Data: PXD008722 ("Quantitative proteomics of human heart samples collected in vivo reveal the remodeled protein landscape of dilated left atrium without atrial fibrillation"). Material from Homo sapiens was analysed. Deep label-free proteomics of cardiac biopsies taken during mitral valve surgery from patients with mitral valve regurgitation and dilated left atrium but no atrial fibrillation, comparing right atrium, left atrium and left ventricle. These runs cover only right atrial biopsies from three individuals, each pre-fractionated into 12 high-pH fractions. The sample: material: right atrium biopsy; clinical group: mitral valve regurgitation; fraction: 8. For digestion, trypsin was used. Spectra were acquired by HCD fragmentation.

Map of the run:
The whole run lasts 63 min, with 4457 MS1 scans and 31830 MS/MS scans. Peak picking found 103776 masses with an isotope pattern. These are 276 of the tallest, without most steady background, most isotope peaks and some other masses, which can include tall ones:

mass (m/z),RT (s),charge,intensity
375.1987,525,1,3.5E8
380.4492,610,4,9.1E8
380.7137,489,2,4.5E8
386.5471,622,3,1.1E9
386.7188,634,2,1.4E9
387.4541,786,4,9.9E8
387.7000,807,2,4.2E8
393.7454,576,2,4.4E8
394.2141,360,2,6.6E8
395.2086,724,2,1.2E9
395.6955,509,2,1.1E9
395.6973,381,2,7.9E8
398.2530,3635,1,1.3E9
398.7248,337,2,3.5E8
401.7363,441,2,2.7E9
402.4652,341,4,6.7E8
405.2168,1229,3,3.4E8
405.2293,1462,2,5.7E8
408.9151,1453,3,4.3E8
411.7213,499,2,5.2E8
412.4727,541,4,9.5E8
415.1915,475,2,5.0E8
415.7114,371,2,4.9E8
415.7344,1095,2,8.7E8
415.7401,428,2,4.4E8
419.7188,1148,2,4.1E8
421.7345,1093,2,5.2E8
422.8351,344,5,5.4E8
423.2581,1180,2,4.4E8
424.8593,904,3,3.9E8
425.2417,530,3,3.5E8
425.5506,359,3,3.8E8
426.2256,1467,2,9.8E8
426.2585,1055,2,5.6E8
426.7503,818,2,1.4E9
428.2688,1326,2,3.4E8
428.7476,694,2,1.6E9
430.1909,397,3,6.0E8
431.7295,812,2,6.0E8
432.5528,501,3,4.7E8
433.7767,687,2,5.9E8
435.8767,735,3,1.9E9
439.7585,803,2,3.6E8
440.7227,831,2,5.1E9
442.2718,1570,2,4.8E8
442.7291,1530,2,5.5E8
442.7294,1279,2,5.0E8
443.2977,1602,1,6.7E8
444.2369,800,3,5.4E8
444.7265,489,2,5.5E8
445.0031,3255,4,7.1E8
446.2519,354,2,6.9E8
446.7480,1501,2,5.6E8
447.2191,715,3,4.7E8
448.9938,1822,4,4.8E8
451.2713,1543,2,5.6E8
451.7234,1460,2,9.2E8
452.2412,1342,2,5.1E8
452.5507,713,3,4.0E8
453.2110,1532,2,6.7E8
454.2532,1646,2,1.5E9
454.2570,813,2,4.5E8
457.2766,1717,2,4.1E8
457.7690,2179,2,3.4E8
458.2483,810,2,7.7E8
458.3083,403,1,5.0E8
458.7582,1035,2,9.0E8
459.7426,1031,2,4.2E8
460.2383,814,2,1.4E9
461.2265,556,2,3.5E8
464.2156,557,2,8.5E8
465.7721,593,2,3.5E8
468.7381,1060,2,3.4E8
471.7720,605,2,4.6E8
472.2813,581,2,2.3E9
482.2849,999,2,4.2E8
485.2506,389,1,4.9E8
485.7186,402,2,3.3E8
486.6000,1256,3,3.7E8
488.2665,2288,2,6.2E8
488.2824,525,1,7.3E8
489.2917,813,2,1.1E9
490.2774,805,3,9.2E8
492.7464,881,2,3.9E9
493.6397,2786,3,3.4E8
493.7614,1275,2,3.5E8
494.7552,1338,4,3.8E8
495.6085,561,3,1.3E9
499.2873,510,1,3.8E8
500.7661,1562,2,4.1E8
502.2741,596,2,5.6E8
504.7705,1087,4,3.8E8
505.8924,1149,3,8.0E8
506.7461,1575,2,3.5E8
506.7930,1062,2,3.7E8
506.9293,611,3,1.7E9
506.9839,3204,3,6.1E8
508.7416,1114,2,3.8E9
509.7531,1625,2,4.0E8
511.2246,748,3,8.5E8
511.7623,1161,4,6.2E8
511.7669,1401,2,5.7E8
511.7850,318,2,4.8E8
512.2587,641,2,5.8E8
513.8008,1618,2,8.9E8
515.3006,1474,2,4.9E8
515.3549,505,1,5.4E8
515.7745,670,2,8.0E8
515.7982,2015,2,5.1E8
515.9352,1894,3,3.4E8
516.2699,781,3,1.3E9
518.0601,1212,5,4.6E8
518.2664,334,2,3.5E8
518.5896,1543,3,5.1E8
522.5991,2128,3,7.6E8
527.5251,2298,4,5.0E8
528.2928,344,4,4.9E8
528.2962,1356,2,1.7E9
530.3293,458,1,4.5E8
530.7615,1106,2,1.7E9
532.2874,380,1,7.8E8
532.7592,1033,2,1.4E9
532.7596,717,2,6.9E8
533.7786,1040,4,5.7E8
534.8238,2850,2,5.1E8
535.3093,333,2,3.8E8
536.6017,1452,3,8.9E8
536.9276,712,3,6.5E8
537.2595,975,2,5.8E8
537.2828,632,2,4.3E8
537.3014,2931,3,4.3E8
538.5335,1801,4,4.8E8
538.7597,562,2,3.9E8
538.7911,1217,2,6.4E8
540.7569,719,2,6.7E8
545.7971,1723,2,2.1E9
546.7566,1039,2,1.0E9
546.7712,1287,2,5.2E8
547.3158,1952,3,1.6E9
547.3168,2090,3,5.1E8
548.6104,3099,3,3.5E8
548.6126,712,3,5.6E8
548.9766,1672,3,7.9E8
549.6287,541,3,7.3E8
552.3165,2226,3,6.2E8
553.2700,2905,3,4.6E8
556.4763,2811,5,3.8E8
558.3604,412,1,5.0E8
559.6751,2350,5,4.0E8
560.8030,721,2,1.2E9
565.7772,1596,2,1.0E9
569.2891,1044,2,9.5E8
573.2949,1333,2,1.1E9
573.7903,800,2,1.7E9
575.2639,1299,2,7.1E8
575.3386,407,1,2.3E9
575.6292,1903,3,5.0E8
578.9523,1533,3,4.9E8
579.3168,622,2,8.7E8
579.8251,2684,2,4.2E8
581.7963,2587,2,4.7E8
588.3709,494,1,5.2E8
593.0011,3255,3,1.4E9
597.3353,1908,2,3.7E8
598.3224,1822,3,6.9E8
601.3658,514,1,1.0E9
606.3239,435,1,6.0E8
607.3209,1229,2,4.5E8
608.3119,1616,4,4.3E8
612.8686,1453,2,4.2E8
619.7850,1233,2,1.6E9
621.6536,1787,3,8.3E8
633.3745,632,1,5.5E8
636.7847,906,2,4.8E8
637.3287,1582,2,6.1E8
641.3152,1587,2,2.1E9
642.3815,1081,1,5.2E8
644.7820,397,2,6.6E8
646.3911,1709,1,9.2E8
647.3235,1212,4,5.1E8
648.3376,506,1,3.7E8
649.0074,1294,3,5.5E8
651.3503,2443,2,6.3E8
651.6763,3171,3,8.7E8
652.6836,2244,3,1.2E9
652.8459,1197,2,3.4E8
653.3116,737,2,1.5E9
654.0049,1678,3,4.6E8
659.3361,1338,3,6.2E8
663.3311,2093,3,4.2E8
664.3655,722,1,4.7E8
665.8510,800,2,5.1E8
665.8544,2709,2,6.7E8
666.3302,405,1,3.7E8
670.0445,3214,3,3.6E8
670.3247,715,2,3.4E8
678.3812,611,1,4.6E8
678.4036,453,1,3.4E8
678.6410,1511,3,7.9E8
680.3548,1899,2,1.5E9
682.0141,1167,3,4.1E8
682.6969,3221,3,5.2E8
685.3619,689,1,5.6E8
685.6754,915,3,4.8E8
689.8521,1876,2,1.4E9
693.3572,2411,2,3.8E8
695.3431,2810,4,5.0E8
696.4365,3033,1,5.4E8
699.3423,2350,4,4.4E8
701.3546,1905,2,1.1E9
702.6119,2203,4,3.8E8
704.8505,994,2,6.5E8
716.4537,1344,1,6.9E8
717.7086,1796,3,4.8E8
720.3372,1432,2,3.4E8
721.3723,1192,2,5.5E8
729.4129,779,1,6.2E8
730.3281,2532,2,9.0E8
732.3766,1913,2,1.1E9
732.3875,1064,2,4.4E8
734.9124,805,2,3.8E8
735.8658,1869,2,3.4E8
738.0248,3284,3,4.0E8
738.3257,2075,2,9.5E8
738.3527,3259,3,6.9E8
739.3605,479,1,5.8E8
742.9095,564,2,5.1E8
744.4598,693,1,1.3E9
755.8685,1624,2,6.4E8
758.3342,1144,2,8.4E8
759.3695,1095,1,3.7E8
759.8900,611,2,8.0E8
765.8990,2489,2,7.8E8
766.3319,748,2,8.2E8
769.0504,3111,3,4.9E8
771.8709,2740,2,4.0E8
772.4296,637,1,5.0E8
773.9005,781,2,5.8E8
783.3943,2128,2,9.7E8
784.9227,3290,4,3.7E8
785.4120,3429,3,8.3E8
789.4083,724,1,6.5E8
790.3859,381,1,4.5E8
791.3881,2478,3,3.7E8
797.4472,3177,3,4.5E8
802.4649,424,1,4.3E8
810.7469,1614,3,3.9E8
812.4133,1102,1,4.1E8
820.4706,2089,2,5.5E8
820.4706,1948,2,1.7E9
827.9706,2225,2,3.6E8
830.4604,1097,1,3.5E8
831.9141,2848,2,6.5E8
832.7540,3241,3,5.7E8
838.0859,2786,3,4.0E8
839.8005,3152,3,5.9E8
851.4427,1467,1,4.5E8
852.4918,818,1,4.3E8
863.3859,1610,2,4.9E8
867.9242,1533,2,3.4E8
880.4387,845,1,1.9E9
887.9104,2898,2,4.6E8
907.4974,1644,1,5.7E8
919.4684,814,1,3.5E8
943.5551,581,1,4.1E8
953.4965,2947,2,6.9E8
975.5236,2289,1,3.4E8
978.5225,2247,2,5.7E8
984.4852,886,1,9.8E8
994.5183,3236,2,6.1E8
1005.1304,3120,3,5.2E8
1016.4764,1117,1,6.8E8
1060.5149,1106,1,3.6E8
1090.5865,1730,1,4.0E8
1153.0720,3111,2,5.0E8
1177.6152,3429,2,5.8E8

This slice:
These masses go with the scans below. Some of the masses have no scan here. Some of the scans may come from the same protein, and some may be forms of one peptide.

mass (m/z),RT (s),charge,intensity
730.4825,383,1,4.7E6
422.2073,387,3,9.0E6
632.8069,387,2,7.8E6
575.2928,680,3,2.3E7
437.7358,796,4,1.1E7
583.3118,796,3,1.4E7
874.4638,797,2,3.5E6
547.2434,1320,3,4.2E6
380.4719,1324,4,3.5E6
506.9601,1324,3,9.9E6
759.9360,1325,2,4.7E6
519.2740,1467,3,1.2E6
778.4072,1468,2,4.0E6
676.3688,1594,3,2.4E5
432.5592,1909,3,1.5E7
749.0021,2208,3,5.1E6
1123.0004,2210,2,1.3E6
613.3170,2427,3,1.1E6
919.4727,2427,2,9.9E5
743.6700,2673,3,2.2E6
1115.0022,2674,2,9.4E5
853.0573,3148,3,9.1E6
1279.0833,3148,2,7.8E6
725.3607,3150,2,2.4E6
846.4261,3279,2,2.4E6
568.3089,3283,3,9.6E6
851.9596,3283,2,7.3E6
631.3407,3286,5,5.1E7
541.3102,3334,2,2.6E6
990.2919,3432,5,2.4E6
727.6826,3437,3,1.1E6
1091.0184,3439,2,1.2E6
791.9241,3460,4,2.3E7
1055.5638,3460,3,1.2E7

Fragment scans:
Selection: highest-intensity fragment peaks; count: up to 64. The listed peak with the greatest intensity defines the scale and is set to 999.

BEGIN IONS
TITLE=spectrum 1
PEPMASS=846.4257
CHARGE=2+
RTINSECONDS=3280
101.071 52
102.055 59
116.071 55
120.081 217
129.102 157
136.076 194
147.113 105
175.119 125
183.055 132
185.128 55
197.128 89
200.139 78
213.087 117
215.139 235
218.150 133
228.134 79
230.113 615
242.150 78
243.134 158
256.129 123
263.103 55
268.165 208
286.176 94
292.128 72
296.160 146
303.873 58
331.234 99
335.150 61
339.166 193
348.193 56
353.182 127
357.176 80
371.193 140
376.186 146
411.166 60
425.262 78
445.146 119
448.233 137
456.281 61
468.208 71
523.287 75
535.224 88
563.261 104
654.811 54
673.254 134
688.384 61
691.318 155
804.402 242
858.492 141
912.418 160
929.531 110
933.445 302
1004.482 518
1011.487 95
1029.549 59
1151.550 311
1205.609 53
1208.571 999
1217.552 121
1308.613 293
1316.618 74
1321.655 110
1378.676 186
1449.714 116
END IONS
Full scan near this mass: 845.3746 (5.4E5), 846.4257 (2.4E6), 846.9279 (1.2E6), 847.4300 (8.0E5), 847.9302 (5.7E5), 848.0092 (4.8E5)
Peaks accounted for:
mz,ion
175.119,y(1) +R
335.150,y(2) +C(cam)
448.233,y(3) +L
563.261,y(4) +D
691.318,y(5) +Q
804.402,y(6) +L
933.445,y(7) +E
1004.482,y(8) +A
1151.550,y(9) +F
1208.571,y(10) +G
1321.655,y(11) +L
1378.676,y(12) +G
1449.714,y(13) +A
243.134,b(2) +EL
371.193,b(4) +AG
296.160,b(3)-H2O
353.182,b(4)-H2O
523.287,b(6)-H2O
102.055,a(1)
215.139,a(2)
286.176,a(3)
185.128,internal LA
228.134,internal GLG
242.150,internal LQ
357.176,internal LQD
101.071,imm(Q)
120.081,imm(F)
Likeliest peptide: ELAGLGFAELQDLC(cam)R (confidence 0.99)

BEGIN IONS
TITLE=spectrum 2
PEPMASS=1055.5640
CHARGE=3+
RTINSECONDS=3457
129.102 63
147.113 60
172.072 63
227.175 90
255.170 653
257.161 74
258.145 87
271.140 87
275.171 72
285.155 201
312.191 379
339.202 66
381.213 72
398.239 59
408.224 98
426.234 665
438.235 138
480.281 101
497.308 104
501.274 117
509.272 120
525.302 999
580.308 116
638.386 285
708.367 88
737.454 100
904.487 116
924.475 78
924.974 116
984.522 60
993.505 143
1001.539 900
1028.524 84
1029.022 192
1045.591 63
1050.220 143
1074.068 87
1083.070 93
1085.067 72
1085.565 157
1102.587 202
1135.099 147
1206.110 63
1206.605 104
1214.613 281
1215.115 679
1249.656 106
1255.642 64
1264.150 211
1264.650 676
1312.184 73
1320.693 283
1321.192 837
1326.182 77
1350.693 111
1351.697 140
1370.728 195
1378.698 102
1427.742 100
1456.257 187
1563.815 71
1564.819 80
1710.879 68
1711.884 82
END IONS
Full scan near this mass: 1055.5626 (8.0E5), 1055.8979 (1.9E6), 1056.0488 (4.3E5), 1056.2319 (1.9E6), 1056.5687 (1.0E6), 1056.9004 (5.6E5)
Peaks accounted for:
mz,ion
147.113,y(1) +K
275.171,y(2) +Q
438.235,y(3) +Y
509.272,y(4) +A
580.308,y(5) +A
708.367,y(6) +Q
904.487,y(8) +PV
1001.539,y(9) +P
501.274,y(9)^2
1102.587,y(10) +T
1249.656,y(11) +F
1378.698,y(12) +E
1563.815,y(14) +GK
1710.879,y(15) +F
924.475,y(16)^2 +H
1028.524,y(18)^2 +AH
1085.067,y(19)^2 +L
1214.613,y(21)^2 +C(cam)V
1264.150,y(22)^2 +V
1320.693,y(23)^2 +L
255.170,b(2) +(fo)-LL
312.191,b(3) +G
426.234,b(4) +N
525.302,b(5) +V
638.386,b(6) +L
737.454,b(7) +V
129.102,y(1)-H2O
257.161,y(2)-H2O
258.145,y(2)-NH3
984.522,y(9)-NH3
1085.565,y(10)-NH3
1206.110,y(21)-NH3^2
1255.642,y(22)-NH3^2
1312.184,y(23)-NH3^2
408.224,b(4)-H2O
1074.068,b(19)-NH3^2
227.175,a(2)
398.239,a(4)
497.308,a(5)
172.072,internal GN
271.140,internal GNV
285.155,internal LGN
924.974,y(16)^2 13C
1029.022,y(18)^2 13C
1206.605,y(21)-NH3^2 13C
1215.115,y(21)^2 13C
1321.192,y(23)^2 13C
1564.819,y(14) 13C
1711.884,y(15) 13C
Likeliest peptide: (fo)-LLGNVLVC(cam)VLAHHFGKEFTPPVQAAYQK (confidence 0.90)

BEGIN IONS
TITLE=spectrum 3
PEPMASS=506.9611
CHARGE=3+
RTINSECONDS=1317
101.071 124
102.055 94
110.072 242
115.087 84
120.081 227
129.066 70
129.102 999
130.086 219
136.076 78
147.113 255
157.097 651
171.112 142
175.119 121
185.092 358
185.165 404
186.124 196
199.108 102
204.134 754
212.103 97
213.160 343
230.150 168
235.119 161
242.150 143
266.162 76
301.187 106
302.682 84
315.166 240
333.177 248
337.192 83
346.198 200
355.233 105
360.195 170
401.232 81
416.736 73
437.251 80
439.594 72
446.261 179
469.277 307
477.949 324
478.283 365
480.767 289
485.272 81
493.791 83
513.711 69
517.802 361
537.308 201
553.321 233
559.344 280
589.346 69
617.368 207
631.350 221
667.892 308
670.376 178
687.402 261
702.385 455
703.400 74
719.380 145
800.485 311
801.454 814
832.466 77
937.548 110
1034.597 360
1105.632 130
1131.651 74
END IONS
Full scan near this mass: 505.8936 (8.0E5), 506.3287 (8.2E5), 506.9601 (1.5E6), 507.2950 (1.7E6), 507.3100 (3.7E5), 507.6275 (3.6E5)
Peaks accounted for:
mz,ion
147.113,y(1) +K
204.134,y(2) +G
333.177,y(3) +E
446.261,y(4) +I
559.344,y(5) +L
687.402,y(6) +Q
800.485,y(7) +L
937.548,y(8) +H
469.277,y(8)^2
1034.597,y(9) +P
517.802,y(9)^2
1105.632,y(10) +A
553.321,y(10)^2
617.368,y(11)^2 +K
667.892,y(12)^2 +T
477.949,y(13)^3 +P
185.092,b(2) +SP
485.272,b(5) +TKA
719.380,b(7) +PH
360.195,b(7)^2
832.466,b(8) +L
416.736,b(8)^2
480.767,b(9)^2 +Q
537.308,b(10)^2 +L
129.102,y(1)-H2O
130.086,y(1)-NH3
186.124,y(2)-H2O
315.166,y(3)-H2O
670.376,y(6)-NH3
199.108,b(4)-NH3^2
157.097,a(2)
230.150,internal TK
235.119,internal PH
242.150,internal LQ
301.187,internal TKA
355.233,internal LQL
589.346,internal PHLQL
101.071,imm(Q)
102.055,imm(E)
110.072,imm(H)
478.283,y(13)^3 13C
Likeliest peptide: SPTKAPHLQLIEGK (confidence 0.99)

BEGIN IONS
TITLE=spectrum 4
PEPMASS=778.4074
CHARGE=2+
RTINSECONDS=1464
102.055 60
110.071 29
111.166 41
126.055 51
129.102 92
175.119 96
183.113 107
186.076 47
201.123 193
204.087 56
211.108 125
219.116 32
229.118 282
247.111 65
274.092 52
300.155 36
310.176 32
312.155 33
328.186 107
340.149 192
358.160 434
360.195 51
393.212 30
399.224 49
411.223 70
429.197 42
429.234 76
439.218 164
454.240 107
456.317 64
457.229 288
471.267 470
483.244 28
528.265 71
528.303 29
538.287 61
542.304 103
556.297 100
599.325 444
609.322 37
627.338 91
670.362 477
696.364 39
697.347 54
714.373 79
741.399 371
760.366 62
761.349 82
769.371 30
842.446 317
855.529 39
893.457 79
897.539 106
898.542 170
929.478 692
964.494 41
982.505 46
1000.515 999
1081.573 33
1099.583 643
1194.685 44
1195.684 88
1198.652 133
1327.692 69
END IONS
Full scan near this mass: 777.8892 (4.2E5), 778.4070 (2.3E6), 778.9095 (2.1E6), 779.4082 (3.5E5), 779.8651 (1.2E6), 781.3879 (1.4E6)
Peaks accounted for:
mz,ion
175.119,y(1) +R
471.267,y(4) +PAQ
542.304,y(5) +A
599.325,y(6) +G
670.362,y(7) +A
741.399,y(8) +A
842.446,y(9) +T
929.478,y(10) +S
1000.515,y(11) +A
1099.583,y(12) +V
1198.652,y(13) +V
1327.692,y(14) +E
229.118,b(2) +EV
358.160,b(3) +E
457.229,b(4) +V
556.297,b(5) +V
627.338,b(6) +A
714.373,b(7) +S
454.240,y(4)-NH3
982.505,y(11)-H2O
1081.573,y(12)-H2O
211.108,b(2)-H2O
340.149,b(3)-H2O
439.218,b(4)-H2O
538.287,b(5)-H2O
609.322,b(6)-H2O
102.055,a(1)
201.123,a(2)
429.234,a(4)
528.303,a(5)
310.176,internal VEV-H2O
328.186,internal VEV
399.224,internal EVVA
Likeliest peptide: EVEVVASTAAGAPAQR (confidence 0.99)

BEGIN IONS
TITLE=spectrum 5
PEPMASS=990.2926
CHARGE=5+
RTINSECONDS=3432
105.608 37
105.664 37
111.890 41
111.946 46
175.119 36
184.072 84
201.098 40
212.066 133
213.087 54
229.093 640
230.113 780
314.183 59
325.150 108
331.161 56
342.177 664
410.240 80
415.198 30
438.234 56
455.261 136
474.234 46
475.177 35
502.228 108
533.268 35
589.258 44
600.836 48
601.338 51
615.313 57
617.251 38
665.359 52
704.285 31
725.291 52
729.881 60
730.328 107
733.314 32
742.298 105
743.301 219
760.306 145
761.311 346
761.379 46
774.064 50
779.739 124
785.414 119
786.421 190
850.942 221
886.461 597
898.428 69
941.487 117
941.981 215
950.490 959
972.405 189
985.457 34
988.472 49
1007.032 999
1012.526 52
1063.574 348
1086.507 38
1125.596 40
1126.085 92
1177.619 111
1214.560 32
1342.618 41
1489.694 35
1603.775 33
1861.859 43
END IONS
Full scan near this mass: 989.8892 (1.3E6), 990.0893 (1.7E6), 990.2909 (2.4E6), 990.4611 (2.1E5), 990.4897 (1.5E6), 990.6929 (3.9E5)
Peaks accounted for: none
Likeliest peptide: not identified

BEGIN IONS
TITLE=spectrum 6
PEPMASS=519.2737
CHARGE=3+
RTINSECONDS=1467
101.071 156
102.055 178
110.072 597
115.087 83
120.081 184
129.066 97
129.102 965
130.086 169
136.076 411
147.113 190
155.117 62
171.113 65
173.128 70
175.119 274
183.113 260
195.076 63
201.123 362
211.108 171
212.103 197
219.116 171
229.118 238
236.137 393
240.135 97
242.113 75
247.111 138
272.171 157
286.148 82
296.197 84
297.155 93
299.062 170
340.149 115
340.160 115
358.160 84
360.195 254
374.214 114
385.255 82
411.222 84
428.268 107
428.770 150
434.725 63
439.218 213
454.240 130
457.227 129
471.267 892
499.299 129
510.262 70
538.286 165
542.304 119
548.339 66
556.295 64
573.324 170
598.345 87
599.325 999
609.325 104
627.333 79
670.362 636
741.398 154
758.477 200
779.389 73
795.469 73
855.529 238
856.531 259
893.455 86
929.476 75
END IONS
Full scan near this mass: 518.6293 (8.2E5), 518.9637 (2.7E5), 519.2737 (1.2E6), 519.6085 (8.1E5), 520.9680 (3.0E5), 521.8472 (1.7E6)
Same neutral mass as scan 4, at another charge and at about the same time. Shared peaks include scan 4's b(6), y(1), y(4), y(5), y(6), y(7), y(8) and y(10).
Peaks accounted for:
mz,ion
175.119,y(1) +R
374.214,y(3) +AQ
471.267,y(4) +P
236.137,y(4)^2
542.304,y(5) +A
599.325,y(6) +G
670.362,y(7) +A
741.398,y(8) +A
929.476,y(10) +ST
229.118,b(2) +EV
358.160,b(3) +E
457.227,b(4) +V
556.295,b(5) +V
627.333,b(6) +A
286.148,y(2)-NH3
454.240,y(4)-NH3
211.108,b(2)-H2O
340.149,b(3)-H2O
439.218,b(4)-H2O
538.286,b(5)-H2O
609.325,b(6)-H2O
102.055,a(1)
201.123,a(2)
129.066,internal AG
171.113,internal VA
240.135,internal APA
297.155,internal PAQ
101.071,imm(Q)
Likeliest peptide: EVEVVASTAAGAPAQR (confidence 0.99)
Another precursor seems to contribute: M(ox)VIPNQPPLTATKK (3+, m/z 518.63): y(1) 147.113, b(2) 247.111, b(3) 360.195, y(5) 548.339, y(7) 758.477, y(8) 855.529, b(8) 893.455

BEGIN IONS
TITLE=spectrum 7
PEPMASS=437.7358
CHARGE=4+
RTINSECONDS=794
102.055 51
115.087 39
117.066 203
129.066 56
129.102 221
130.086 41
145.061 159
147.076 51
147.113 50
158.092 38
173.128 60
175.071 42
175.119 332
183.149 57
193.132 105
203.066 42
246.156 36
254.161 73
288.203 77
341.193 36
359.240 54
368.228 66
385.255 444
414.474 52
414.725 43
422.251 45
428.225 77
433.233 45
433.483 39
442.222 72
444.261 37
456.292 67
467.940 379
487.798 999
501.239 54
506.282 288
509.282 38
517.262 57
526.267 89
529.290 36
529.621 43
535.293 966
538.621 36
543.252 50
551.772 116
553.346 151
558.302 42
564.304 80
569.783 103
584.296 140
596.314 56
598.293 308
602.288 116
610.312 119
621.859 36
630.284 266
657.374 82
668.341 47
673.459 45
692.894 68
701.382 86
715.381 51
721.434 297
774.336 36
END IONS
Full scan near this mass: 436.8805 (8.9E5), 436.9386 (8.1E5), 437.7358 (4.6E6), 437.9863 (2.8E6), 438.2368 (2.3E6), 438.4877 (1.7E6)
Peaks accounted for:
mz,ion
175.119,y(1) +R
288.203,y(2) +I
385.255,y(3) +P
193.132,y(3)^2
456.292,y(4) +A
553.346,y(5) +P
721.434,y(7) +PA
487.798,y(9)^2 +PR
444.261,y(12)^3 +ARE
467.940,y(13)^3 +A
506.282,y(14)^3 +D
535.293,y(15)^3 +S
564.304,y(16)^3 +S
145.061,b(2) +GS
774.336,b(8)
598.293,b(12)^2
158.092,y(1)-NH3
368.228,y(3)-NH3
621.859,y(11)-NH3^2
657.374,y(12)-NH3^2
692.894,y(13)-NH3^2
117.066,a(2)
433.233,precursor-H2O^4
433.483,precursor-NH3^4
147.076,internal SS-CO
175.071,internal SS
203.066,internal SD
254.161,internal PR
422.251,internal PRPA
428.225,internal AARE
102.055,imm(E)
Likeliest peptide: GSSDAAREPRPAPAPIR (confidence 0.99)

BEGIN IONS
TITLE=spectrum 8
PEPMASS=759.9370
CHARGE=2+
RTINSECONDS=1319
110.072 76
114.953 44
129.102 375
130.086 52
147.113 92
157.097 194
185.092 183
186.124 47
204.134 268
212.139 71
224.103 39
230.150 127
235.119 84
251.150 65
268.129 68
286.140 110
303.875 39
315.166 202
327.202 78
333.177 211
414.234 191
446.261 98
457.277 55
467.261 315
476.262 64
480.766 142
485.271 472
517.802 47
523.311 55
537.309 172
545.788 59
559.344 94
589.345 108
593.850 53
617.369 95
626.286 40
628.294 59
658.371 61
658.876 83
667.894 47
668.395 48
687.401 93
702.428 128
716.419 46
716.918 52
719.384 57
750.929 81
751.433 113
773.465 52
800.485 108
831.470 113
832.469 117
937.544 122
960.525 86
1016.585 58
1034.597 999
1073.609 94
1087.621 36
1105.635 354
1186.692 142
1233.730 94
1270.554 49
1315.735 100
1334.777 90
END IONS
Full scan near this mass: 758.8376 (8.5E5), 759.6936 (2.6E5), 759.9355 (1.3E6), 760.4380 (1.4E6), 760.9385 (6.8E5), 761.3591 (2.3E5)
Same neutral mass as scan 3, at another charge and at about the same time. The peaks in common include scan 3's y(6), y(7), y(8), y(9), y(9)^2, y(10), y(11)^2 and y(12)^2.
Peaks accounted for:
mz,ion
147.113,y(1) +K
204.134,y(2) +G
333.177,y(3) +E
446.261,y(4) +I
559.344,y(5) +L
687.401,y(6) +Q
800.485,y(7) +L
937.544,y(8) +H
1034.597,y(9) +P
517.802,y(9)^2
1105.635,y(10) +A
1233.730,y(11) +K
617.369,y(11)^2
1334.777,y(12) +T
667.894,y(12)^2
716.419,y(13)^2 +P
185.092,b(2) +SP
286.140,b(3) +T
414.234,b(4) +K
485.271,b(5) +A
719.384,b(7) +PH
832.469,b(8) +L
960.525,b(9) +Q
480.766,b(9)^2
1073.609,b(10) +L
537.309,b(10)^2
1186.692,b(11) +I
593.850,b(11)^2
1315.735,b(12) +E
658.371,b(12)^2
129.102,y(1)-H2O
130.086,y(1)-NH3
186.124,y(2)-H2O
315.166,y(3)-H2O
1016.585,y(9)-H2O
1087.621,y(10)-H2O
268.129,b(3)-H2O
467.261,b(5)-H2O
157.097,a(2)
457.277,a(5)
750.929,precursor-H2O^2
212.139,internal TK-H2O
230.150,internal TK
235.119,internal PH
251.150,internal HL
327.202,internal PTK
476.262,internal PHLQ
589.345,internal PHLQL
702.428,internal PHLQLI
110.072,imm(H)
658.876,b(12)^2 13C
668.395,y(12)^2 13C
716.918,y(13)^2 13C
751.433,precursor-H2O^2 13C
Likeliest peptide: SPTKAPHLQLIEGK (confidence 0.99)

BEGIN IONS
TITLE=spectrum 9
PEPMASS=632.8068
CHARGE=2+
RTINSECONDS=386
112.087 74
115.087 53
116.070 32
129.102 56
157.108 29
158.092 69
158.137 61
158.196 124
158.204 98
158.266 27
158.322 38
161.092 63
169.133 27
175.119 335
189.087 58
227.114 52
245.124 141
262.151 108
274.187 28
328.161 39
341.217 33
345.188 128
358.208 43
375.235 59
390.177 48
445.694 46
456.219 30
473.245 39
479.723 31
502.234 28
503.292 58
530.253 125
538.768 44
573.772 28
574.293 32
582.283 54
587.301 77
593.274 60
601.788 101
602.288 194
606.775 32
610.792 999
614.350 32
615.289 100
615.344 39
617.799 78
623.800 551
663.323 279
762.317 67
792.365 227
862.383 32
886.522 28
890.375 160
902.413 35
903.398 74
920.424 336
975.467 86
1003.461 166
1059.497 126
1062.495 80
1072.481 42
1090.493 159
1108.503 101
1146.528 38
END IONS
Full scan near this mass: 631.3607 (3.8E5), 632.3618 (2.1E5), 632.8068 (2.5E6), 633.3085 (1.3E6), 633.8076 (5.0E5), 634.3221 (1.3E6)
Peaks accounted for:
mz,ion
175.119,y(1) +R
262.151,y(2) +S
375.235,y(3) +L
503.292,y(4) +Q
663.323,y(5) +C(cam)
792.365,y(6) +E
920.424,y(7) +Q
538.768,y(8)^2 +R
582.283,y(9)^2 +S
189.087,b(2) +TS
345.188,b(3) +R
473.245,b(4) +Q
602.288,b(5) +E
762.317,b(6) +C(cam)
890.375,b(7) +Q
445.694,b(7)^2
1003.461,b(8) +L
502.234,b(8)^2
1090.493,b(9) +S
157.108,y(1)-H2O
158.092,y(1)-NH3
245.124,y(2)-NH3
358.208,y(3)-NH3
902.413,y(7)-H2O
903.398,y(7)-NH3
1059.497,y(8)-NH3
530.253,y(8)-NH3^2
1146.528,y(9)-NH3
573.772,y(9)-NH3^2
328.161,b(3)-NH3
456.219,b(4)-NH3
1072.481,b(9)-H2O
161.092,a(2)
574.293,a(5)
862.383,a(7)
975.467,a(8)
1062.495,a(9)
623.800,precursor-H2O^2
112.087,imm(R-NH3)
Likeliest peptide: TSRQEC(cam)QLSR (confidence 0.99)

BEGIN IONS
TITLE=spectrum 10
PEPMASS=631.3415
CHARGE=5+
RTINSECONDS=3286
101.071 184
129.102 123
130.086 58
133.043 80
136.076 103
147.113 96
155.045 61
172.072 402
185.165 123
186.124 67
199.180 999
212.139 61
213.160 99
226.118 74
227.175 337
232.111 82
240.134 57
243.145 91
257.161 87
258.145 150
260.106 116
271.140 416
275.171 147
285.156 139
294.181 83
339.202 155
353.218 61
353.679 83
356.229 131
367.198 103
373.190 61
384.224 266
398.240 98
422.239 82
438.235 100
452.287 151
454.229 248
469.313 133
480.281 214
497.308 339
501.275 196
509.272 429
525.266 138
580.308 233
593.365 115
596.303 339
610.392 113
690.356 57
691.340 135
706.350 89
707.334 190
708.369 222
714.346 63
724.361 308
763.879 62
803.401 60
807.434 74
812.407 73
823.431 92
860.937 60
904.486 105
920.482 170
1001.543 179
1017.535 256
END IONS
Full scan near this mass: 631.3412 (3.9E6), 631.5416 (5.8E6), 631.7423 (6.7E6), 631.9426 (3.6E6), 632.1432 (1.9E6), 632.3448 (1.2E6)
Peaks accounted for: none
Likeliest peptide: unidentified

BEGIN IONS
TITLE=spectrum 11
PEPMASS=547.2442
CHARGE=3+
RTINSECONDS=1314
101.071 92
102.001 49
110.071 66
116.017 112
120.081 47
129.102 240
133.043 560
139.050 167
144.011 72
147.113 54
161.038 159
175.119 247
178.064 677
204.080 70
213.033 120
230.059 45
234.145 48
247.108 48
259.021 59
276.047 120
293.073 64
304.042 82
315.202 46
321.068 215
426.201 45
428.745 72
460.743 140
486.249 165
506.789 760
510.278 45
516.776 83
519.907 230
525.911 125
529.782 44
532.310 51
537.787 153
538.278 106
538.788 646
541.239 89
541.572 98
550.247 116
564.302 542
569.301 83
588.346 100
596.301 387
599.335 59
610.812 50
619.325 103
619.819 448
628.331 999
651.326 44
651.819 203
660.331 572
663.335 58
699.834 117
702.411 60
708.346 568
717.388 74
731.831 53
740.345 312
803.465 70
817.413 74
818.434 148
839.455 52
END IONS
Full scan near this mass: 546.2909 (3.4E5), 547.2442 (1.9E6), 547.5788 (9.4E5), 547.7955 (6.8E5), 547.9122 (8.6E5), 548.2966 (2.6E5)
Peaks accounted for:
mz,ion
175.119,y(1) +R
550.247,y(4) +PM(ox)M
663.335,y(5) +L
460.743,y(7)^2 +TR
510.278,y(8)^2 +V
538.788,y(9)^2 +G
596.301,y(10)^2 +D
660.331,y(11)^2 +Q
740.345,y(12)^2 +C(cam)
321.068,b(2) +C(cam)C(cam)
486.249,y(4)-CH4SO
599.335,y(5)-CH4SO
428.745,y(7)-CH4SO^2
506.789,y(9)-CH4SO^2
529.782,y(9)-H2O^2
564.302,y(10)-CH4SO^2
628.331,y(11)-CH4SO^2
651.326,y(11)-H2O^2
651.819,y(11)-NH3^2
708.346,y(12)-CH4SO^2
731.831,y(12)-NH3^2
133.043,a(1)
293.073,a(2)
525.911,precursor-CH4SO^3
541.239,precursor-H2O^3
541.572,precursor-NH3^3
101.071,imm(Q)
Likeliest peptide: C(cam)C(cam)QDGVTRLPM(ox)MR (confidence 0.55); or C(cam)C(cam)QDGVTRLPMM(ox)R (confidence 0.40)
Localization is not certain.

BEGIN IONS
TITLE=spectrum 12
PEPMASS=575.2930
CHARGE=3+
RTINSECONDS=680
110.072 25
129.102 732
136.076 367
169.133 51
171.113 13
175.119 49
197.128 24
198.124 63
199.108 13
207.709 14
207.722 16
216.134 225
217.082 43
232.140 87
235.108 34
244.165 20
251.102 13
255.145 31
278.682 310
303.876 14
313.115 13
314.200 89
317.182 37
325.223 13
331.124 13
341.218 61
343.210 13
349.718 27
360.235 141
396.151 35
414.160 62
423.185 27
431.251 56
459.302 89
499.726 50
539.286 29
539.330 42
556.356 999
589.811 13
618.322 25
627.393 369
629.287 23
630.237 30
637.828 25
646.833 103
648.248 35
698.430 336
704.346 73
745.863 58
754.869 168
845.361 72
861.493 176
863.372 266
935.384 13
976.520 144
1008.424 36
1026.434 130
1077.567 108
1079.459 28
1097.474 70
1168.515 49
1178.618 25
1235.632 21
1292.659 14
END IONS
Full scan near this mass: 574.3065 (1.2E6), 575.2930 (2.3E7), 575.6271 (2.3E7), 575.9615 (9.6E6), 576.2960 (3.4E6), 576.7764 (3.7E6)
Peaks accounted for:
mz,ion
175.119,y(1) +R
232.140,y(2) +G
360.235,y(3) +K
459.302,y(4) +V
556.356,y(5) +P
278.682,y(5)^2
627.393,y(6) +A
314.200,y(6)^2
698.430,y(7) +A
349.718,y(7)^2
861.493,y(8) +Y
431.251,y(8)^2
976.520,y(9) +D
1077.567,y(10) +T
539.286,y(10)^2
1178.618,y(11) +T
589.811,y(11)^2
1235.632,y(12) +G
618.322,y(12)^2
1292.659,y(13) +G
646.833,y(13)^2
704.346,y(14)^2 +D
754.869,y(15)^2 +T
216.134,b(2) +SK
317.182,b(3) +T
863.372,b(9)
1026.434,b(10) +Y
1097.474,b(11) +A
1168.515,b(12) +A
343.210,y(3)-NH3
539.330,y(5)-NH3
637.828,y(13)-H2O^2
745.863,y(15)-H2O^2
198.124,b(2)-H2O
199.108,b(2)-NH3
629.287,b(7)-H2O
845.361,b(9)-H2O
423.185,b(9)-H2O^2
1008.424,b(10)-H2O
1079.459,b(11)-H2O
169.133,internal PV-CO
197.128,internal PV
217.082,internal TD
235.108,internal YA
325.223,internal PVK
331.124,internal TDGG
136.076,imm(Y)
Likeliest peptide: SKTDGGTTDYAAPVKGR (confidence 0.98)

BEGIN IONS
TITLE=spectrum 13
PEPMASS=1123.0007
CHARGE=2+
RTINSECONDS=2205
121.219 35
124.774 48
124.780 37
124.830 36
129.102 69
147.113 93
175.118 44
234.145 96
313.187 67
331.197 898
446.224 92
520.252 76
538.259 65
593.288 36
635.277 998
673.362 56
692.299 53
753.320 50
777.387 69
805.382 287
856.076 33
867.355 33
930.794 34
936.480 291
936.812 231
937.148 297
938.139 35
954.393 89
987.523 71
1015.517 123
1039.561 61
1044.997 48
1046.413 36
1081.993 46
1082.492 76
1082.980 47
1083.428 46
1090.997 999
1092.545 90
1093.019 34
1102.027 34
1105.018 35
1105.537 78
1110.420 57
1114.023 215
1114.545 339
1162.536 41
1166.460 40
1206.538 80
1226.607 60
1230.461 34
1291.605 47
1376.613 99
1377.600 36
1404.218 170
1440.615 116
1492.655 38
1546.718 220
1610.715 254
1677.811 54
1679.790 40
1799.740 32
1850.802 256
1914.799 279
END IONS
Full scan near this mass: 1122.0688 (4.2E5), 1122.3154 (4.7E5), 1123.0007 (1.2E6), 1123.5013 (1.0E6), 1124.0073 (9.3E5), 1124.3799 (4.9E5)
Peaks accounted for:
mz,ion
147.113,y(1) +K
234.145,y(2) +S
331.197,y(3) +P
446.224,y(4) +D
593.288,y(5) +F
753.320,y(6) +C(cam)
867.355,y(7) +N
954.393,y(8) +S
1083.428,y(9) +E
1230.461,y(10) +M(ox)
1440.615,y(12) +PI
1610.715,y(14) +GL
520.252,b(4)
635.277,b(5) +N(deam)
692.299,b(6) +G
805.382,b(7) +L
1015.517,b(9) +PI
1162.536,b(10) +M(ox)
1291.605,b(11) +E
1492.655,b(13) +SN
1799.740,b(15) +C(cam)F
1914.799,b(16) +D
129.102,y(1)-H2O
313.187,y(3)-H2O
1376.613,y(12)-CH4SO
1546.718,y(14)-CH4SO
1850.802,b(16)-CH4SO
777.387,a(7)
987.523,a(9)
1090.997,precursor-CH4SO^2
Likeliest peptide: YREAN(deam)GLPIM(ox)ESNC(cam)FDPSK (confidence 0.99)

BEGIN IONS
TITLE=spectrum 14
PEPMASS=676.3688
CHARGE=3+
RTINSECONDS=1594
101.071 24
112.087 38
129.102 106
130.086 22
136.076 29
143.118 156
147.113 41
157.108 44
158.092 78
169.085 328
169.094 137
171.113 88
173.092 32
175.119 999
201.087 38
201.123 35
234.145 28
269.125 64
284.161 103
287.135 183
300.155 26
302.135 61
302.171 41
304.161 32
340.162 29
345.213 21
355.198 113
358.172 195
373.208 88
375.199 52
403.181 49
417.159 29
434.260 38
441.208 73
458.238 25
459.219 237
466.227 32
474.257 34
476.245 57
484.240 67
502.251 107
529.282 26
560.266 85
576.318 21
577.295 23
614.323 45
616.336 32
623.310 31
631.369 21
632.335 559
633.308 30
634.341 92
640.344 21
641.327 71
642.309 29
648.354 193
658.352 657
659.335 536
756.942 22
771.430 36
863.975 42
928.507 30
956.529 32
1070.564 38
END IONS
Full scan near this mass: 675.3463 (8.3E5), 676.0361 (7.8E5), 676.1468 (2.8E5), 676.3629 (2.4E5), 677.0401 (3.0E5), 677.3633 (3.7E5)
Peaks accounted for:
mz,ion
147.113,y(1) +K
234.145,y(2) +S
434.260,y(4) +SL
771.430,y(7) +SHI
863.975,y(16)^2
576.318,y(16)^3
171.113,b(2) +GL
300.155,b(3) +E
129.102,y(1)-H2O
130.086,y(1)-NH3
143.118,a(2)
101.071,imm(Q)
Likeliest peptide: GLESQTKLVNGQSHISLSK via the M+1 peak (confidence 0.90)

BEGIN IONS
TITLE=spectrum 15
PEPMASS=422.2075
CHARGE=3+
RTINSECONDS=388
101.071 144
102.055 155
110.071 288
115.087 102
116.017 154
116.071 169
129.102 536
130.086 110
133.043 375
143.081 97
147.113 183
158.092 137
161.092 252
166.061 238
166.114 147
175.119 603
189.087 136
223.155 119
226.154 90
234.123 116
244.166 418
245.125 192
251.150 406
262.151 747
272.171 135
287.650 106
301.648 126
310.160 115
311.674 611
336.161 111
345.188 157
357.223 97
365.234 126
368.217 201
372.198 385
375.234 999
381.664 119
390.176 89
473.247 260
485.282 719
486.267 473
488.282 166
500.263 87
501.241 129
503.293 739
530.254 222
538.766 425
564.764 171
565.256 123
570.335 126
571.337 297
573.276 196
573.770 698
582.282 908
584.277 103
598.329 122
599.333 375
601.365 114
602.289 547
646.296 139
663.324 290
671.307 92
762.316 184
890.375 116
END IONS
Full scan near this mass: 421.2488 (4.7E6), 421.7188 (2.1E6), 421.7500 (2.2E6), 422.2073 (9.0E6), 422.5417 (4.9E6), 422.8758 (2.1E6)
Same neutral mass as scan 9, in a different charge state and at about the same time. Shared peaks include scan 9's b(7), y(1), y(2), y(3), y(4), y(5), y(8)^2 and y(9)^2.
Peaks accounted for:
mz,ion
175.119,y(1) +R
262.151,y(2) +S
375.234,y(3) +L
503.293,y(4) +Q
663.324,y(5) +C(cam)
538.766,y(8)^2 +RQE
582.282,y(9)^2 +S
189.087,b(2) +TS
345.188,b(3) +R
473.247,b(4) +Q
602.289,b(5) +E
301.648,b(5)^2
762.316,b(6) +C(cam)
381.664,b(6)^2
890.375,b(7) +Q
158.092,y(1)-NH3
245.125,y(2)-NH3
357.223,y(3)-H2O
485.282,y(4)-H2O
486.267,y(4)-NH3
646.296,y(5)-NH3
530.254,y(8)-NH3^2
573.276,y(9)-H2O^2
573.770,y(9)-NH3^2
584.277,b(5)-H2O
161.092,a(2)
372.198,internal SRQ
501.241,internal SRQE
101.071,imm(Q)
102.055,imm(E)
133.043,imm(C(cam))
Likeliest peptide: TSRQEC(cam)QLSR (confidence 0.99)

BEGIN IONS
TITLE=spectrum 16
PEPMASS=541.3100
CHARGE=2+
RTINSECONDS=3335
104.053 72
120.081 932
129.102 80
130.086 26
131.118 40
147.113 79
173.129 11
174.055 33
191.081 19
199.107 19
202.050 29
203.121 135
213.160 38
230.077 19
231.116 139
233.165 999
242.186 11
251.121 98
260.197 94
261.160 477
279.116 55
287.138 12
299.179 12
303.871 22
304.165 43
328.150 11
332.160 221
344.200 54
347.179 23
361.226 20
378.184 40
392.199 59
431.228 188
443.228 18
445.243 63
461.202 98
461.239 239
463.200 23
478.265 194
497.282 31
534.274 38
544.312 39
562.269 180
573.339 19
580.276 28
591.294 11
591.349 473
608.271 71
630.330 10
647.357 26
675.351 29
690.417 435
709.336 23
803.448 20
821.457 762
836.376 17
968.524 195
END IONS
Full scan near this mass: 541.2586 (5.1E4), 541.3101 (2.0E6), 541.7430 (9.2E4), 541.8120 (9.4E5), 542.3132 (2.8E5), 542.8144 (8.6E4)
Peaks accounted for:
mz,ion
147.113,y(1) +K
260.197,y(2) +L
478.265,y(3) +W(diox)
591.349,y(4) +L
690.417,y(5) +V
821.457,y(6) +M
968.524,y(7) +F
261.160,b(2) +LF
392.199,b(3) +M
129.102,y(1)-H2O
130.086,y(1)-NH3
242.186,y(2)-H2O
461.239,y(3)-NH3
573.339,y(4)-H2O
233.165,a(2)
203.121,internal MV-CO
213.160,internal VL
231.116,internal MV
251.121,internal FM-CO
279.116,internal FM
304.165,internal LW(diox)-CO
332.160,internal LW(diox)
344.200,internal MVL
378.184,internal FMV
431.228,internal VLW(diox)
445.243,internal LW(diox)L
544.312,internal VLW(diox)L
562.269,internal MVLW(diox)
104.053,imm(M)
120.081,imm(F)
Likeliest peptide: LFMVLW(diox)LK (confidence 0.90)

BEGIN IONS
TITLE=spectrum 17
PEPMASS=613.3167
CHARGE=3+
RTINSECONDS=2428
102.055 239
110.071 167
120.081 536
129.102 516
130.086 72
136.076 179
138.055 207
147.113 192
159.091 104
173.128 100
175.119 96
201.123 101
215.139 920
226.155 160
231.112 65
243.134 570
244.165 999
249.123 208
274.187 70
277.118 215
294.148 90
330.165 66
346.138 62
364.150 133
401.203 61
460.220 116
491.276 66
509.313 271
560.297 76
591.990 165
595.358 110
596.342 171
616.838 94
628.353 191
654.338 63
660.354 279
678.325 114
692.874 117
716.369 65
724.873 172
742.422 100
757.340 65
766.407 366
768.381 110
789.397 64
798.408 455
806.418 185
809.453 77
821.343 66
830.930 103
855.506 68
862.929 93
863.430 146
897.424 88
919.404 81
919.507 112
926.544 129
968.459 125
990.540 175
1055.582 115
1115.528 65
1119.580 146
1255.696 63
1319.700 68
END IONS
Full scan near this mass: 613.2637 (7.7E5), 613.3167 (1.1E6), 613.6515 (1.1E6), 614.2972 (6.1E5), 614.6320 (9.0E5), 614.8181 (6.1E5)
Peaks accounted for:
mz,ion
147.113,y(1) +K
294.148,y(2) +M(ox)
678.325,y(5) +QQQ
806.418,y(6) +K
919.507,y(7) +L
990.540,y(8) +A
1119.580,y(9) +E
560.297,y(9)^2
616.838,y(10)^2 +L
1319.700,y(11) +S
660.354,y(11)^2
724.873,y(12)^2 +E
798.408,y(13)^2 +F
862.929,y(14)^2 +E
243.134,b(2) +LE
129.102,y(1)-H2O
130.086,y(1)-NH3
277.118,y(2)-NH3
742.422,y(6)-CH4SO
789.397,y(6)-NH3
855.506,y(7)-CH4SO
926.544,y(8)-CH4SO
1055.582,y(9)-CH4SO
1255.696,y(11)-CH4SO
628.353,y(11)-CH4SO^2
692.874,y(12)-CH4SO^2
766.407,y(13)-CH4SO^2
830.930,y(14)-CH4SO^2
215.139,a(2)
173.128,internal SL-CO
201.123,internal SL
330.165,internal ESL
346.138,internal FES-H2O
364.150,internal FES
401.203,internal SLEA
102.055,imm(E)
120.081,imm(F)
863.430,y(14)^2 13C
Likeliest peptide: LEFESLEALKQQQM(ox)K (confidence 0.99)
Another precursor seems to contribute: AM(ox)DSDWFAENYMGRK (3+, m/z 612.93): y(4) 491.276, y(5) 654.338, y(6) 768.381, y(7) 897.424, y(8) 968.459, y(9) 1115.528

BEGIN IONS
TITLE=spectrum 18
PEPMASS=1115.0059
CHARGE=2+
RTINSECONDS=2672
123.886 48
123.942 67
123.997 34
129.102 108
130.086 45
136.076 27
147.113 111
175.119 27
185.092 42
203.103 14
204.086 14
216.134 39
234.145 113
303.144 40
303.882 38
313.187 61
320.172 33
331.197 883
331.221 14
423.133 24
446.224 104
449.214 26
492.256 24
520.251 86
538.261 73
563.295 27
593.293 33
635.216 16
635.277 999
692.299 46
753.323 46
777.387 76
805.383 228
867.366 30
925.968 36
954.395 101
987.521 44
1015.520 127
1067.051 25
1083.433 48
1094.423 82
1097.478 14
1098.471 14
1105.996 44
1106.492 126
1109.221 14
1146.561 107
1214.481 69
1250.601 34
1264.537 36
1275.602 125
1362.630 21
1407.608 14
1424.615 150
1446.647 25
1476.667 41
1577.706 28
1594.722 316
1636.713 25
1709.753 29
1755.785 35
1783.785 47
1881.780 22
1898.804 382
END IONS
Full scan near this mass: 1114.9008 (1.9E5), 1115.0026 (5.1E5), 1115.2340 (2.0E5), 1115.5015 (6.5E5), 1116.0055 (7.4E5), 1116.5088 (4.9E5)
Against scan 13, the neutral mass is about 15.99 Da lighter. The peaks in common include that scan's y(2), y(3), y(4), y(5), y(6), y(7), y(8) and y(9). Shifted by that mass: that scan's b(10) to 1146.561, b(11) to 1275.602, b(13) to 1476.667, b(15) to 1783.785, b(16) to 1898.804.
Peaks accounted for:
mz,ion
147.113,y(1) +K
234.145,y(2) +S
331.197,y(3) +P
446.224,y(4) +D
593.293,y(5) +F
753.323,y(6) +C(cam)
867.366,y(7) +N
954.395,y(8) +S
1083.433,y(9) +E
1214.481,y(10) +M
1424.615,y(12) +PI
1594.722,y(14) +GL
1709.753,y(15) +N(deam)
320.172,b(2) +YR
449.214,b(3) +E
520.251,b(4) +A
635.277,b(5) +N(deam)
692.299,b(6) +G
805.383,b(7) +L
1015.520,b(9) +PI
1146.561,b(10) +M
1275.602,b(11) +E
1362.630,b(12) +S
1476.667,b(13) +N
1636.713,b(14) +C(cam)
1783.785,b(15) +F
1898.804,b(16) +D
129.102,y(1)-H2O
130.086,y(1)-NH3
216.134,y(2)-H2O
313.187,y(3)-H2O
1577.706,y(14)-NH3
303.144,b(2)-NH3
1881.780,b(16)-NH3
492.256,a(4)
777.387,a(7)
987.521,a(9)
1755.785,a(15)
1105.996,precursor-H2O^2
1106.492,precursor-NH3^2
185.092,internal PS
423.133,internal C(cam)FD
136.076,imm(Y)
Likeliest peptide: YREAN(deam)GLPIMESNC(cam)FDPSK (confidence 0.99)

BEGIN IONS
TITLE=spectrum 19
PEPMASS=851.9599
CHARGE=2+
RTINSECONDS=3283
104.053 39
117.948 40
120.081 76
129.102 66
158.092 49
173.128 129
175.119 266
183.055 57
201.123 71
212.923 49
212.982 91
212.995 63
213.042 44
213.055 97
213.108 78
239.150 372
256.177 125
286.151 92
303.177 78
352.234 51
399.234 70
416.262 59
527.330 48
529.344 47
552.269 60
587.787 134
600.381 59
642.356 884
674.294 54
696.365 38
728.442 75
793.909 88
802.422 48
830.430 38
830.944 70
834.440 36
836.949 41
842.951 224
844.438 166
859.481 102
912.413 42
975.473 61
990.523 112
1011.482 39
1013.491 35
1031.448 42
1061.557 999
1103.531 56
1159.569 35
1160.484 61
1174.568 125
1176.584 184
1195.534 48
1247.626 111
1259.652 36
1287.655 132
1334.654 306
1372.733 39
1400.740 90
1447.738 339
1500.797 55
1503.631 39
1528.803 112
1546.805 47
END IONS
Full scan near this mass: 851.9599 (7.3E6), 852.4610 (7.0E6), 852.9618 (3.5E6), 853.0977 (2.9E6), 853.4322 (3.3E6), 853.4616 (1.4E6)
Peaks accounted for:
mz,ion
175.119,y(1) +R
303.177,y(3) +GA
416.262,y(4) +L
529.344,y(5) +L
600.381,y(6) +A
728.442,y(7) +Q
859.481,y(8) +M
990.523,y(9) +M
1061.557,y(10) +A
1176.584,y(11) +D
1247.626,y(12) +A
1334.654,y(13) +S
1447.738,y(14) +I
802.422,y(15)^2 +R
256.177,b(2) +VR
527.330,b(5) +ISA
642.356,b(6) +D
844.438,b(8) +AM
975.473,b(9) +M
1103.531,b(10) +Q
552.269,b(10)^2
1174.568,b(11) +A
587.787,b(11)^2
1287.655,b(12) +L
1400.740,b(13) +L
1528.803,b(15) +GA
158.092,y(1)-NH3
286.151,y(3)-NH3
399.234,y(4)-NH3
1159.569,y(11)-NH3
793.909,y(15)-NH3^2
239.150,b(2)-NH3
352.234,b(3)-NH3
696.365,b(7)-NH3
1259.652,a(12)
1500.797,a(15)
842.951,precursor-H2O^2
173.128,internal IS-CO
201.123,internal IS
104.053,imm(M)
Likeliest peptide: VRISADAMMQALLGAR (confidence 0.99)

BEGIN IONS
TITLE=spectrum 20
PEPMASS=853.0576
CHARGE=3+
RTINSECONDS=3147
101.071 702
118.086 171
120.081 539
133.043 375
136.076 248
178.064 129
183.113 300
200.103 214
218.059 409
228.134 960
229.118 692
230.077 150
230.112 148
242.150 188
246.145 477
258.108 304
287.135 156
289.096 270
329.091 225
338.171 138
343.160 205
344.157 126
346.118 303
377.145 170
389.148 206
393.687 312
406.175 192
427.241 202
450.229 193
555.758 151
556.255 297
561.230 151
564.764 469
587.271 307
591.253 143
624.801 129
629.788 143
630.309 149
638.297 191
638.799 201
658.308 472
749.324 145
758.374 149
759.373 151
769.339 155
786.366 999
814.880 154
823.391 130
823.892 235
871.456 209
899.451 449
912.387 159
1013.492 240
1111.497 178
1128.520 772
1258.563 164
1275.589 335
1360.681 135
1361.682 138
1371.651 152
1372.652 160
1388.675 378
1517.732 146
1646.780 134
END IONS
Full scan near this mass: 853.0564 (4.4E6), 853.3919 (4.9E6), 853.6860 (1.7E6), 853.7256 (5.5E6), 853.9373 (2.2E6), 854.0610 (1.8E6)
Peaks accounted for:
mz,ion
118.086,y(1) +V
246.145,y(2) +Q
406.175,y(3) +C(cam)
591.253,y(5) +QG
749.324,y(7) +GT
912.387,y(8) +Y
427.241,b(4)
587.271,b(5) +C(cam)
658.308,b(6) +A
786.366,b(7) +Q
393.687,b(7)^2
899.451,b(8) +L
450.229,b(8)^2
1013.492,b(9) +N
1128.520,b(10) +D
564.764,b(10)^2
1275.589,b(11) +F
638.297,b(11)^2
1388.675,b(12) +L
823.391,b(14)^2 +QE
228.134,y(2)-H2O
229.118,y(2)-NH3
389.148,y(3)-NH3
769.339,b(7)-NH3
1111.497,b(10)-NH3
555.758,b(10)-H2O^2
556.255,b(10)-NH3^2
1258.563,b(11)-NH3
629.788,b(11)-NH3^2
1371.651,b(12)-NH3
814.880,b(14)-NH3^2
101.071,a(1)
758.374,a(7)
871.456,a(8)
1360.681,a(12)
200.103,internal AQ
218.059,internal GC(cam)
230.077,internal ND
230.112,internal TQ
242.150,internal QL
258.108,internal QE
287.135,internal GTQ
289.096,internal C(cam)Q
343.160,internal LND
344.157,internal GTQG
346.118,internal QGC(cam)
377.145,internal NDF
120.081,imm(F)
133.043,imm(C(cam))
136.076,imm(Y)
638.799,b(11)^2 13C
823.892,b(14)^2 13C
1361.682,a(12) 13C
1372.652,b(12)-NH3 13C
Likeliest peptide: QRAAC(cam)AQLNDFLQEYGTQGC(cam)QV (confidence 0.99)

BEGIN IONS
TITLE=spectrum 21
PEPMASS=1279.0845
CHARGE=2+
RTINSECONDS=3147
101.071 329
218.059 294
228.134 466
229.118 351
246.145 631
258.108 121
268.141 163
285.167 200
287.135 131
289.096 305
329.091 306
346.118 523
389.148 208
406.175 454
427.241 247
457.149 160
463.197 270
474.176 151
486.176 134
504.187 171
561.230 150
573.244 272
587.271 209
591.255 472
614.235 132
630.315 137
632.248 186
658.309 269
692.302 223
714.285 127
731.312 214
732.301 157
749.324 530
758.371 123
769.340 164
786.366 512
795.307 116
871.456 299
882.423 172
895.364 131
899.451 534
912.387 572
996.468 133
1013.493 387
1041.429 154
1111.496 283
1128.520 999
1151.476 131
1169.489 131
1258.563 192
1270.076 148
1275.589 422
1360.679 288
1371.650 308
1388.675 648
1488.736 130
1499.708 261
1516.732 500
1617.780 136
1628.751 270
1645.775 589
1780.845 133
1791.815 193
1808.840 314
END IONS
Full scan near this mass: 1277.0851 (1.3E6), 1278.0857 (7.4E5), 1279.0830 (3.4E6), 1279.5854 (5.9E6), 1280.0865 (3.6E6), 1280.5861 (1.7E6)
Same neutral mass as scan 20, at another charge and at about the same time. Shared peaks include that scan's b(10), b(11), b(12), y(2), y(3), y(5), y(7) and y(8).
Peaks accounted for:
mz,ion
246.145,y(2) +QV
406.175,y(3) +C(cam)
463.197,y(4) +G
591.255,y(5) +Q
692.302,y(6) +T
749.324,y(7) +G
912.387,y(8) +Y
1041.429,y(9) +E
1169.489,y(10) +Q
285.167,b(2) +QR
427.241,b(4) +AA
587.271,b(5) +C(cam)
658.309,b(6) +A
786.366,b(7) +Q
899.451,b(8) +L
1013.493,b(9) +N
1128.520,b(10) +D
1275.589,b(11) +F
1388.675,b(12) +L
1516.732,b(13) +Q
1645.775,b(14) +E
1808.840,b(15) +Y
228.134,y(2)-H2O
229.118,y(2)-NH3
389.148,y(3)-NH3
731.312,y(7)-H2O
732.301,y(7)-NH3
895.364,y(8)-NH3
1151.476,y(10)-H2O
268.141,b(2)-NH3
769.340,b(7)-NH3
882.423,b(8)-NH3
996.468,b(9)-NH3
1111.496,b(10)-NH3
1258.563,b(11)-NH3
1371.650,b(12)-NH3
1499.708,b(13)-NH3
1628.751,b(14)-NH3
1791.815,b(15)-NH3
101.071,a(1)
630.315,a(6)
758.371,a(7)
871.456,a(8)
1360.679,a(12)
1488.736,a(13)
1617.780,a(14)
1780.845,a(15)
1270.076,precursor-H2O^2
218.059,internal GC(cam)
258.108,internal QE
287.135,internal GTQ
289.096,internal C(cam)Q
346.118,internal QGC(cam)
474.176,internal QGC(cam)Q
Likeliest peptide: QRAAC(cam)AQLNDFLQEYGTQGC(cam)QV (confidence 0.99)

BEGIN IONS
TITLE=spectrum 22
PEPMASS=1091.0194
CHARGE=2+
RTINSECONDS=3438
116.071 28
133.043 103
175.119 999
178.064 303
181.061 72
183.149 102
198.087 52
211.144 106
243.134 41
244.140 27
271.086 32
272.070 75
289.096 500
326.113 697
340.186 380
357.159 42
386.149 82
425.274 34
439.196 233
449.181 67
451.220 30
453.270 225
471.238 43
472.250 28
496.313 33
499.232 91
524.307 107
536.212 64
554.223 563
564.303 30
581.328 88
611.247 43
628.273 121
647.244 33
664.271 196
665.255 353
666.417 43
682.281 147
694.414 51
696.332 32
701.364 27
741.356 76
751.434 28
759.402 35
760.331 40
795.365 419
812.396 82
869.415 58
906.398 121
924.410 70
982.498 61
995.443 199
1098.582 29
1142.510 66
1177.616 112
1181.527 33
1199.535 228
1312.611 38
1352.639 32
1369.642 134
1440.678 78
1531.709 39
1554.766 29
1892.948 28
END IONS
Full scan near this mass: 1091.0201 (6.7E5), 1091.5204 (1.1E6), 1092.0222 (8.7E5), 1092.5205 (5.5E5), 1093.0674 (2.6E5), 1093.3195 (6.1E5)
Peaks accounted for:
mz,ion
175.119,y(1) +R
326.113,y(2) +C(triox)
439.196,y(3) +L
554.223,y(4) +D
682.281,y(5) +Q
795.365,y(6) +L
924.410,y(7) +E
995.443,y(8) +A
1142.510,y(9) +F
1199.535,y(10) +G
1312.611,y(11) +L
1369.642,y(12) +G
1440.678,y(13) +A
1892.948,y(17)
289.096,b(2) +C(cam)Q
386.149,b(3) +P
499.232,b(4) +L
628.273,b(5) +E
741.356,b(6) +L
812.396,b(7) +A
869.415,b(8) +G
982.498,b(9) +L
536.212,y(4)-H2O
664.271,y(5)-H2O
665.255,y(5)-NH3
906.398,y(7)-H2O
1181.527,y(10)-H2O
271.086,b(2)-H2O
272.070,b(2)-NH3
611.247,b(5)-NH3
133.043,a(1)
471.238,a(4)
183.149,internal PL-CO
211.144,internal PL
243.134,internal LE
340.186,internal PLE
453.270,internal PLEL
524.307,internal PLELA
581.328,internal PLELAG
Likeliest peptide: C(cam)QPLELAGLGFAELQDLC(triox)R (confidence 0.90)

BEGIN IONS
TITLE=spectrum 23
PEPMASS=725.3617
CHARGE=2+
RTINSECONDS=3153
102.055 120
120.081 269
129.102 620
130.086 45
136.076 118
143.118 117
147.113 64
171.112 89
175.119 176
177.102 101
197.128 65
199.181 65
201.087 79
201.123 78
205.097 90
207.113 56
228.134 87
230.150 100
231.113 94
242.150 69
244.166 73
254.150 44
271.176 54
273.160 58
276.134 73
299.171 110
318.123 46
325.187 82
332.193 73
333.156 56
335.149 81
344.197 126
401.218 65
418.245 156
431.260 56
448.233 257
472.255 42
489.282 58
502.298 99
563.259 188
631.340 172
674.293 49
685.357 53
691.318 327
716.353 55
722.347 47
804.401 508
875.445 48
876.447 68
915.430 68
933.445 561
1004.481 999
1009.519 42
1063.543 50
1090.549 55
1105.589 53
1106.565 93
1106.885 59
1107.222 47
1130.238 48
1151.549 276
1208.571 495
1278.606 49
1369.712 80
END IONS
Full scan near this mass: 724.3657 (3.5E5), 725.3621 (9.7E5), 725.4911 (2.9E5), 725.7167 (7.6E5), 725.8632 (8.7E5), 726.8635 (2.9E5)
Relative to scan 1, the neutral mass is about 242.13 Da lighter. Recurring here: that scan's y(3), y(4), y(5), y(6), y(7), y(8), y(9) and y(10).
Peaks accounted for:
mz,ion
175.119,y(1) +R
335.149,y(2) +C(cam)
448.233,y(3) +L
563.259,y(4) +D
691.318,y(5) +Q
804.401,y(6) +L
933.445,y(7) +E
1004.481,y(8) +A
1151.549,y(9) +F
1208.571,y(10) +G
242.150,b(3) +AGL
299.171,b(4) +G
318.123,y(2)-NH3
674.293,y(5)-NH3
915.430,y(7)-H2O
271.176,a(4)
716.353,precursor-H2O^2
143.118,internal GL-CO
171.112,internal GL
177.102,internal GF-CO
201.087,internal AE
205.097,internal GF
228.134,internal GLG
276.134,internal GFA
102.055,imm(E)
120.081,imm(F)
Likeliest peptide: AGLGFAELQDLC(cam)R (confidence 0.99)

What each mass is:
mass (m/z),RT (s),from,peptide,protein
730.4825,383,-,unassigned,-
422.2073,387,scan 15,TSRQEC(cam)QLSR,KANK2
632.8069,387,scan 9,TSRQEC(cam)QLSR,KANK2
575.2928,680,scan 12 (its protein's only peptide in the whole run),SKTDGGTTDYAAPVKGR,IGHV3-15 (rests on one peptide)
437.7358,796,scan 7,GSSDAAREPRPAPAPIR,TNNI3
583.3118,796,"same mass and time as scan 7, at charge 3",GSSDAAREPRPAPAPIR,TNNI3
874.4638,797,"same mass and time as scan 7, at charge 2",GSSDAAREPRPAPAPIR,TNNI3
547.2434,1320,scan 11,C(cam)C(cam)QDGVTRLPM(ox)MR (site uncertain),C4A (or a close relative)
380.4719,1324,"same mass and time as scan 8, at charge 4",SPTKAPHLQLIEGK,EPB41L2
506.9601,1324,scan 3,SPTKAPHLQLIEGK,EPB41L2
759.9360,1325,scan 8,SPTKAPHLQLIEGK,EPB41L2
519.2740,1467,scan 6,EVEVVASTAAGAPAQR,KANK2
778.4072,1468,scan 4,EVEVVASTAAGAPAQR,KANK2
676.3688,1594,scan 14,GLESQTKLVNGQSHISLSK via the M+1 peak,C4A (or a close relative)
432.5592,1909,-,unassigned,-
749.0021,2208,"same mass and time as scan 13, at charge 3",YREAN(deam)GLPIM(ox)ESNC(cam)FDPSK,NDUFB11
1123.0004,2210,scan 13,YREAN(deam)GLPIM(ox)ESNC(cam)FDPSK,NDUFB11
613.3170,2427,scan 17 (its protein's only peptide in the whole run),LEFESLEALKQQQM(ox)K,ANO10 (rests on one peptide)
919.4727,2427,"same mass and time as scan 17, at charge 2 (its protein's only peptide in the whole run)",LEFESLEALKQQQM(ox)K,ANO10 (rests on one peptide)
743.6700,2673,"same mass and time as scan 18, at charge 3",YREAN(deam)GLPIMESNC(cam)FDPSK,NDUFB11
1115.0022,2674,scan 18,YREAN(deam)GLPIMESNC(cam)FDPSK,NDUFB11
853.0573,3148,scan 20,QRAAC(cam)AQLNDFLQEYGTQGC(cam)QV,C4A (or a close relative)
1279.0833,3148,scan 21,QRAAC(cam)AQLNDFLQEYGTQGC(cam)QV,C4A (or a close relative)
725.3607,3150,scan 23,AGLGFAELQDLC(cam)R,TNNI3
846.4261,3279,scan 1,ELAGLGFAELQDLC(cam)R,TNNI3
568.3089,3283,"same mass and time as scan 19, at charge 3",VRISADAMMQALLGAR,TNNI3
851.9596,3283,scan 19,VRISADAMMQALLGAR,TNNI3
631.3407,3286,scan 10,unassigned,-
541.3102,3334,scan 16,LFMVLW(diox)LK,CLIC1
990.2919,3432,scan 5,unassigned,-
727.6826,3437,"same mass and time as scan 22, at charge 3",C(cam)QPLELAGLGFAELQDLC(triox)R,TNNI3
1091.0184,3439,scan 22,C(cam)QPLELAGLGFAELQDLC(triox)R,TNNI3
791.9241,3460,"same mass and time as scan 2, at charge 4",(fo)-LLGNVLVC(cam)VLAHHFGKEFTPPVQAAYQK,HBB (or a close relative)
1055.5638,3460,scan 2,(fo)-LLGNVLVC(cam)VLAHHFGKEFTPPVQAAYQK,HBB (or a close relative)

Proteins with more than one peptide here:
- Scans 1, 7, 19, 22 and 23: 5 peptides of Troponin I, cardiac muscle (TNNI3, P19429). These scans cover residues 4-20, 80-98 and 147-162 of its 210 residues.
- Scans 4, 6, 9 and 15: 2 peptides of KN motif and ankyrin repeat domain-containing protein 2 (KANK2, Q63ZY3). These scans cover residues 338-353 and 557-566 of its 851 residues.
- Scans 11, 14, 20 and 21: 3 peptides of Complement C4-A (C4A, P0C0L4). These scans cover residues 298-316, 702-714 and 1723-1744 of its 1744 residues. Each could also come from a close relative.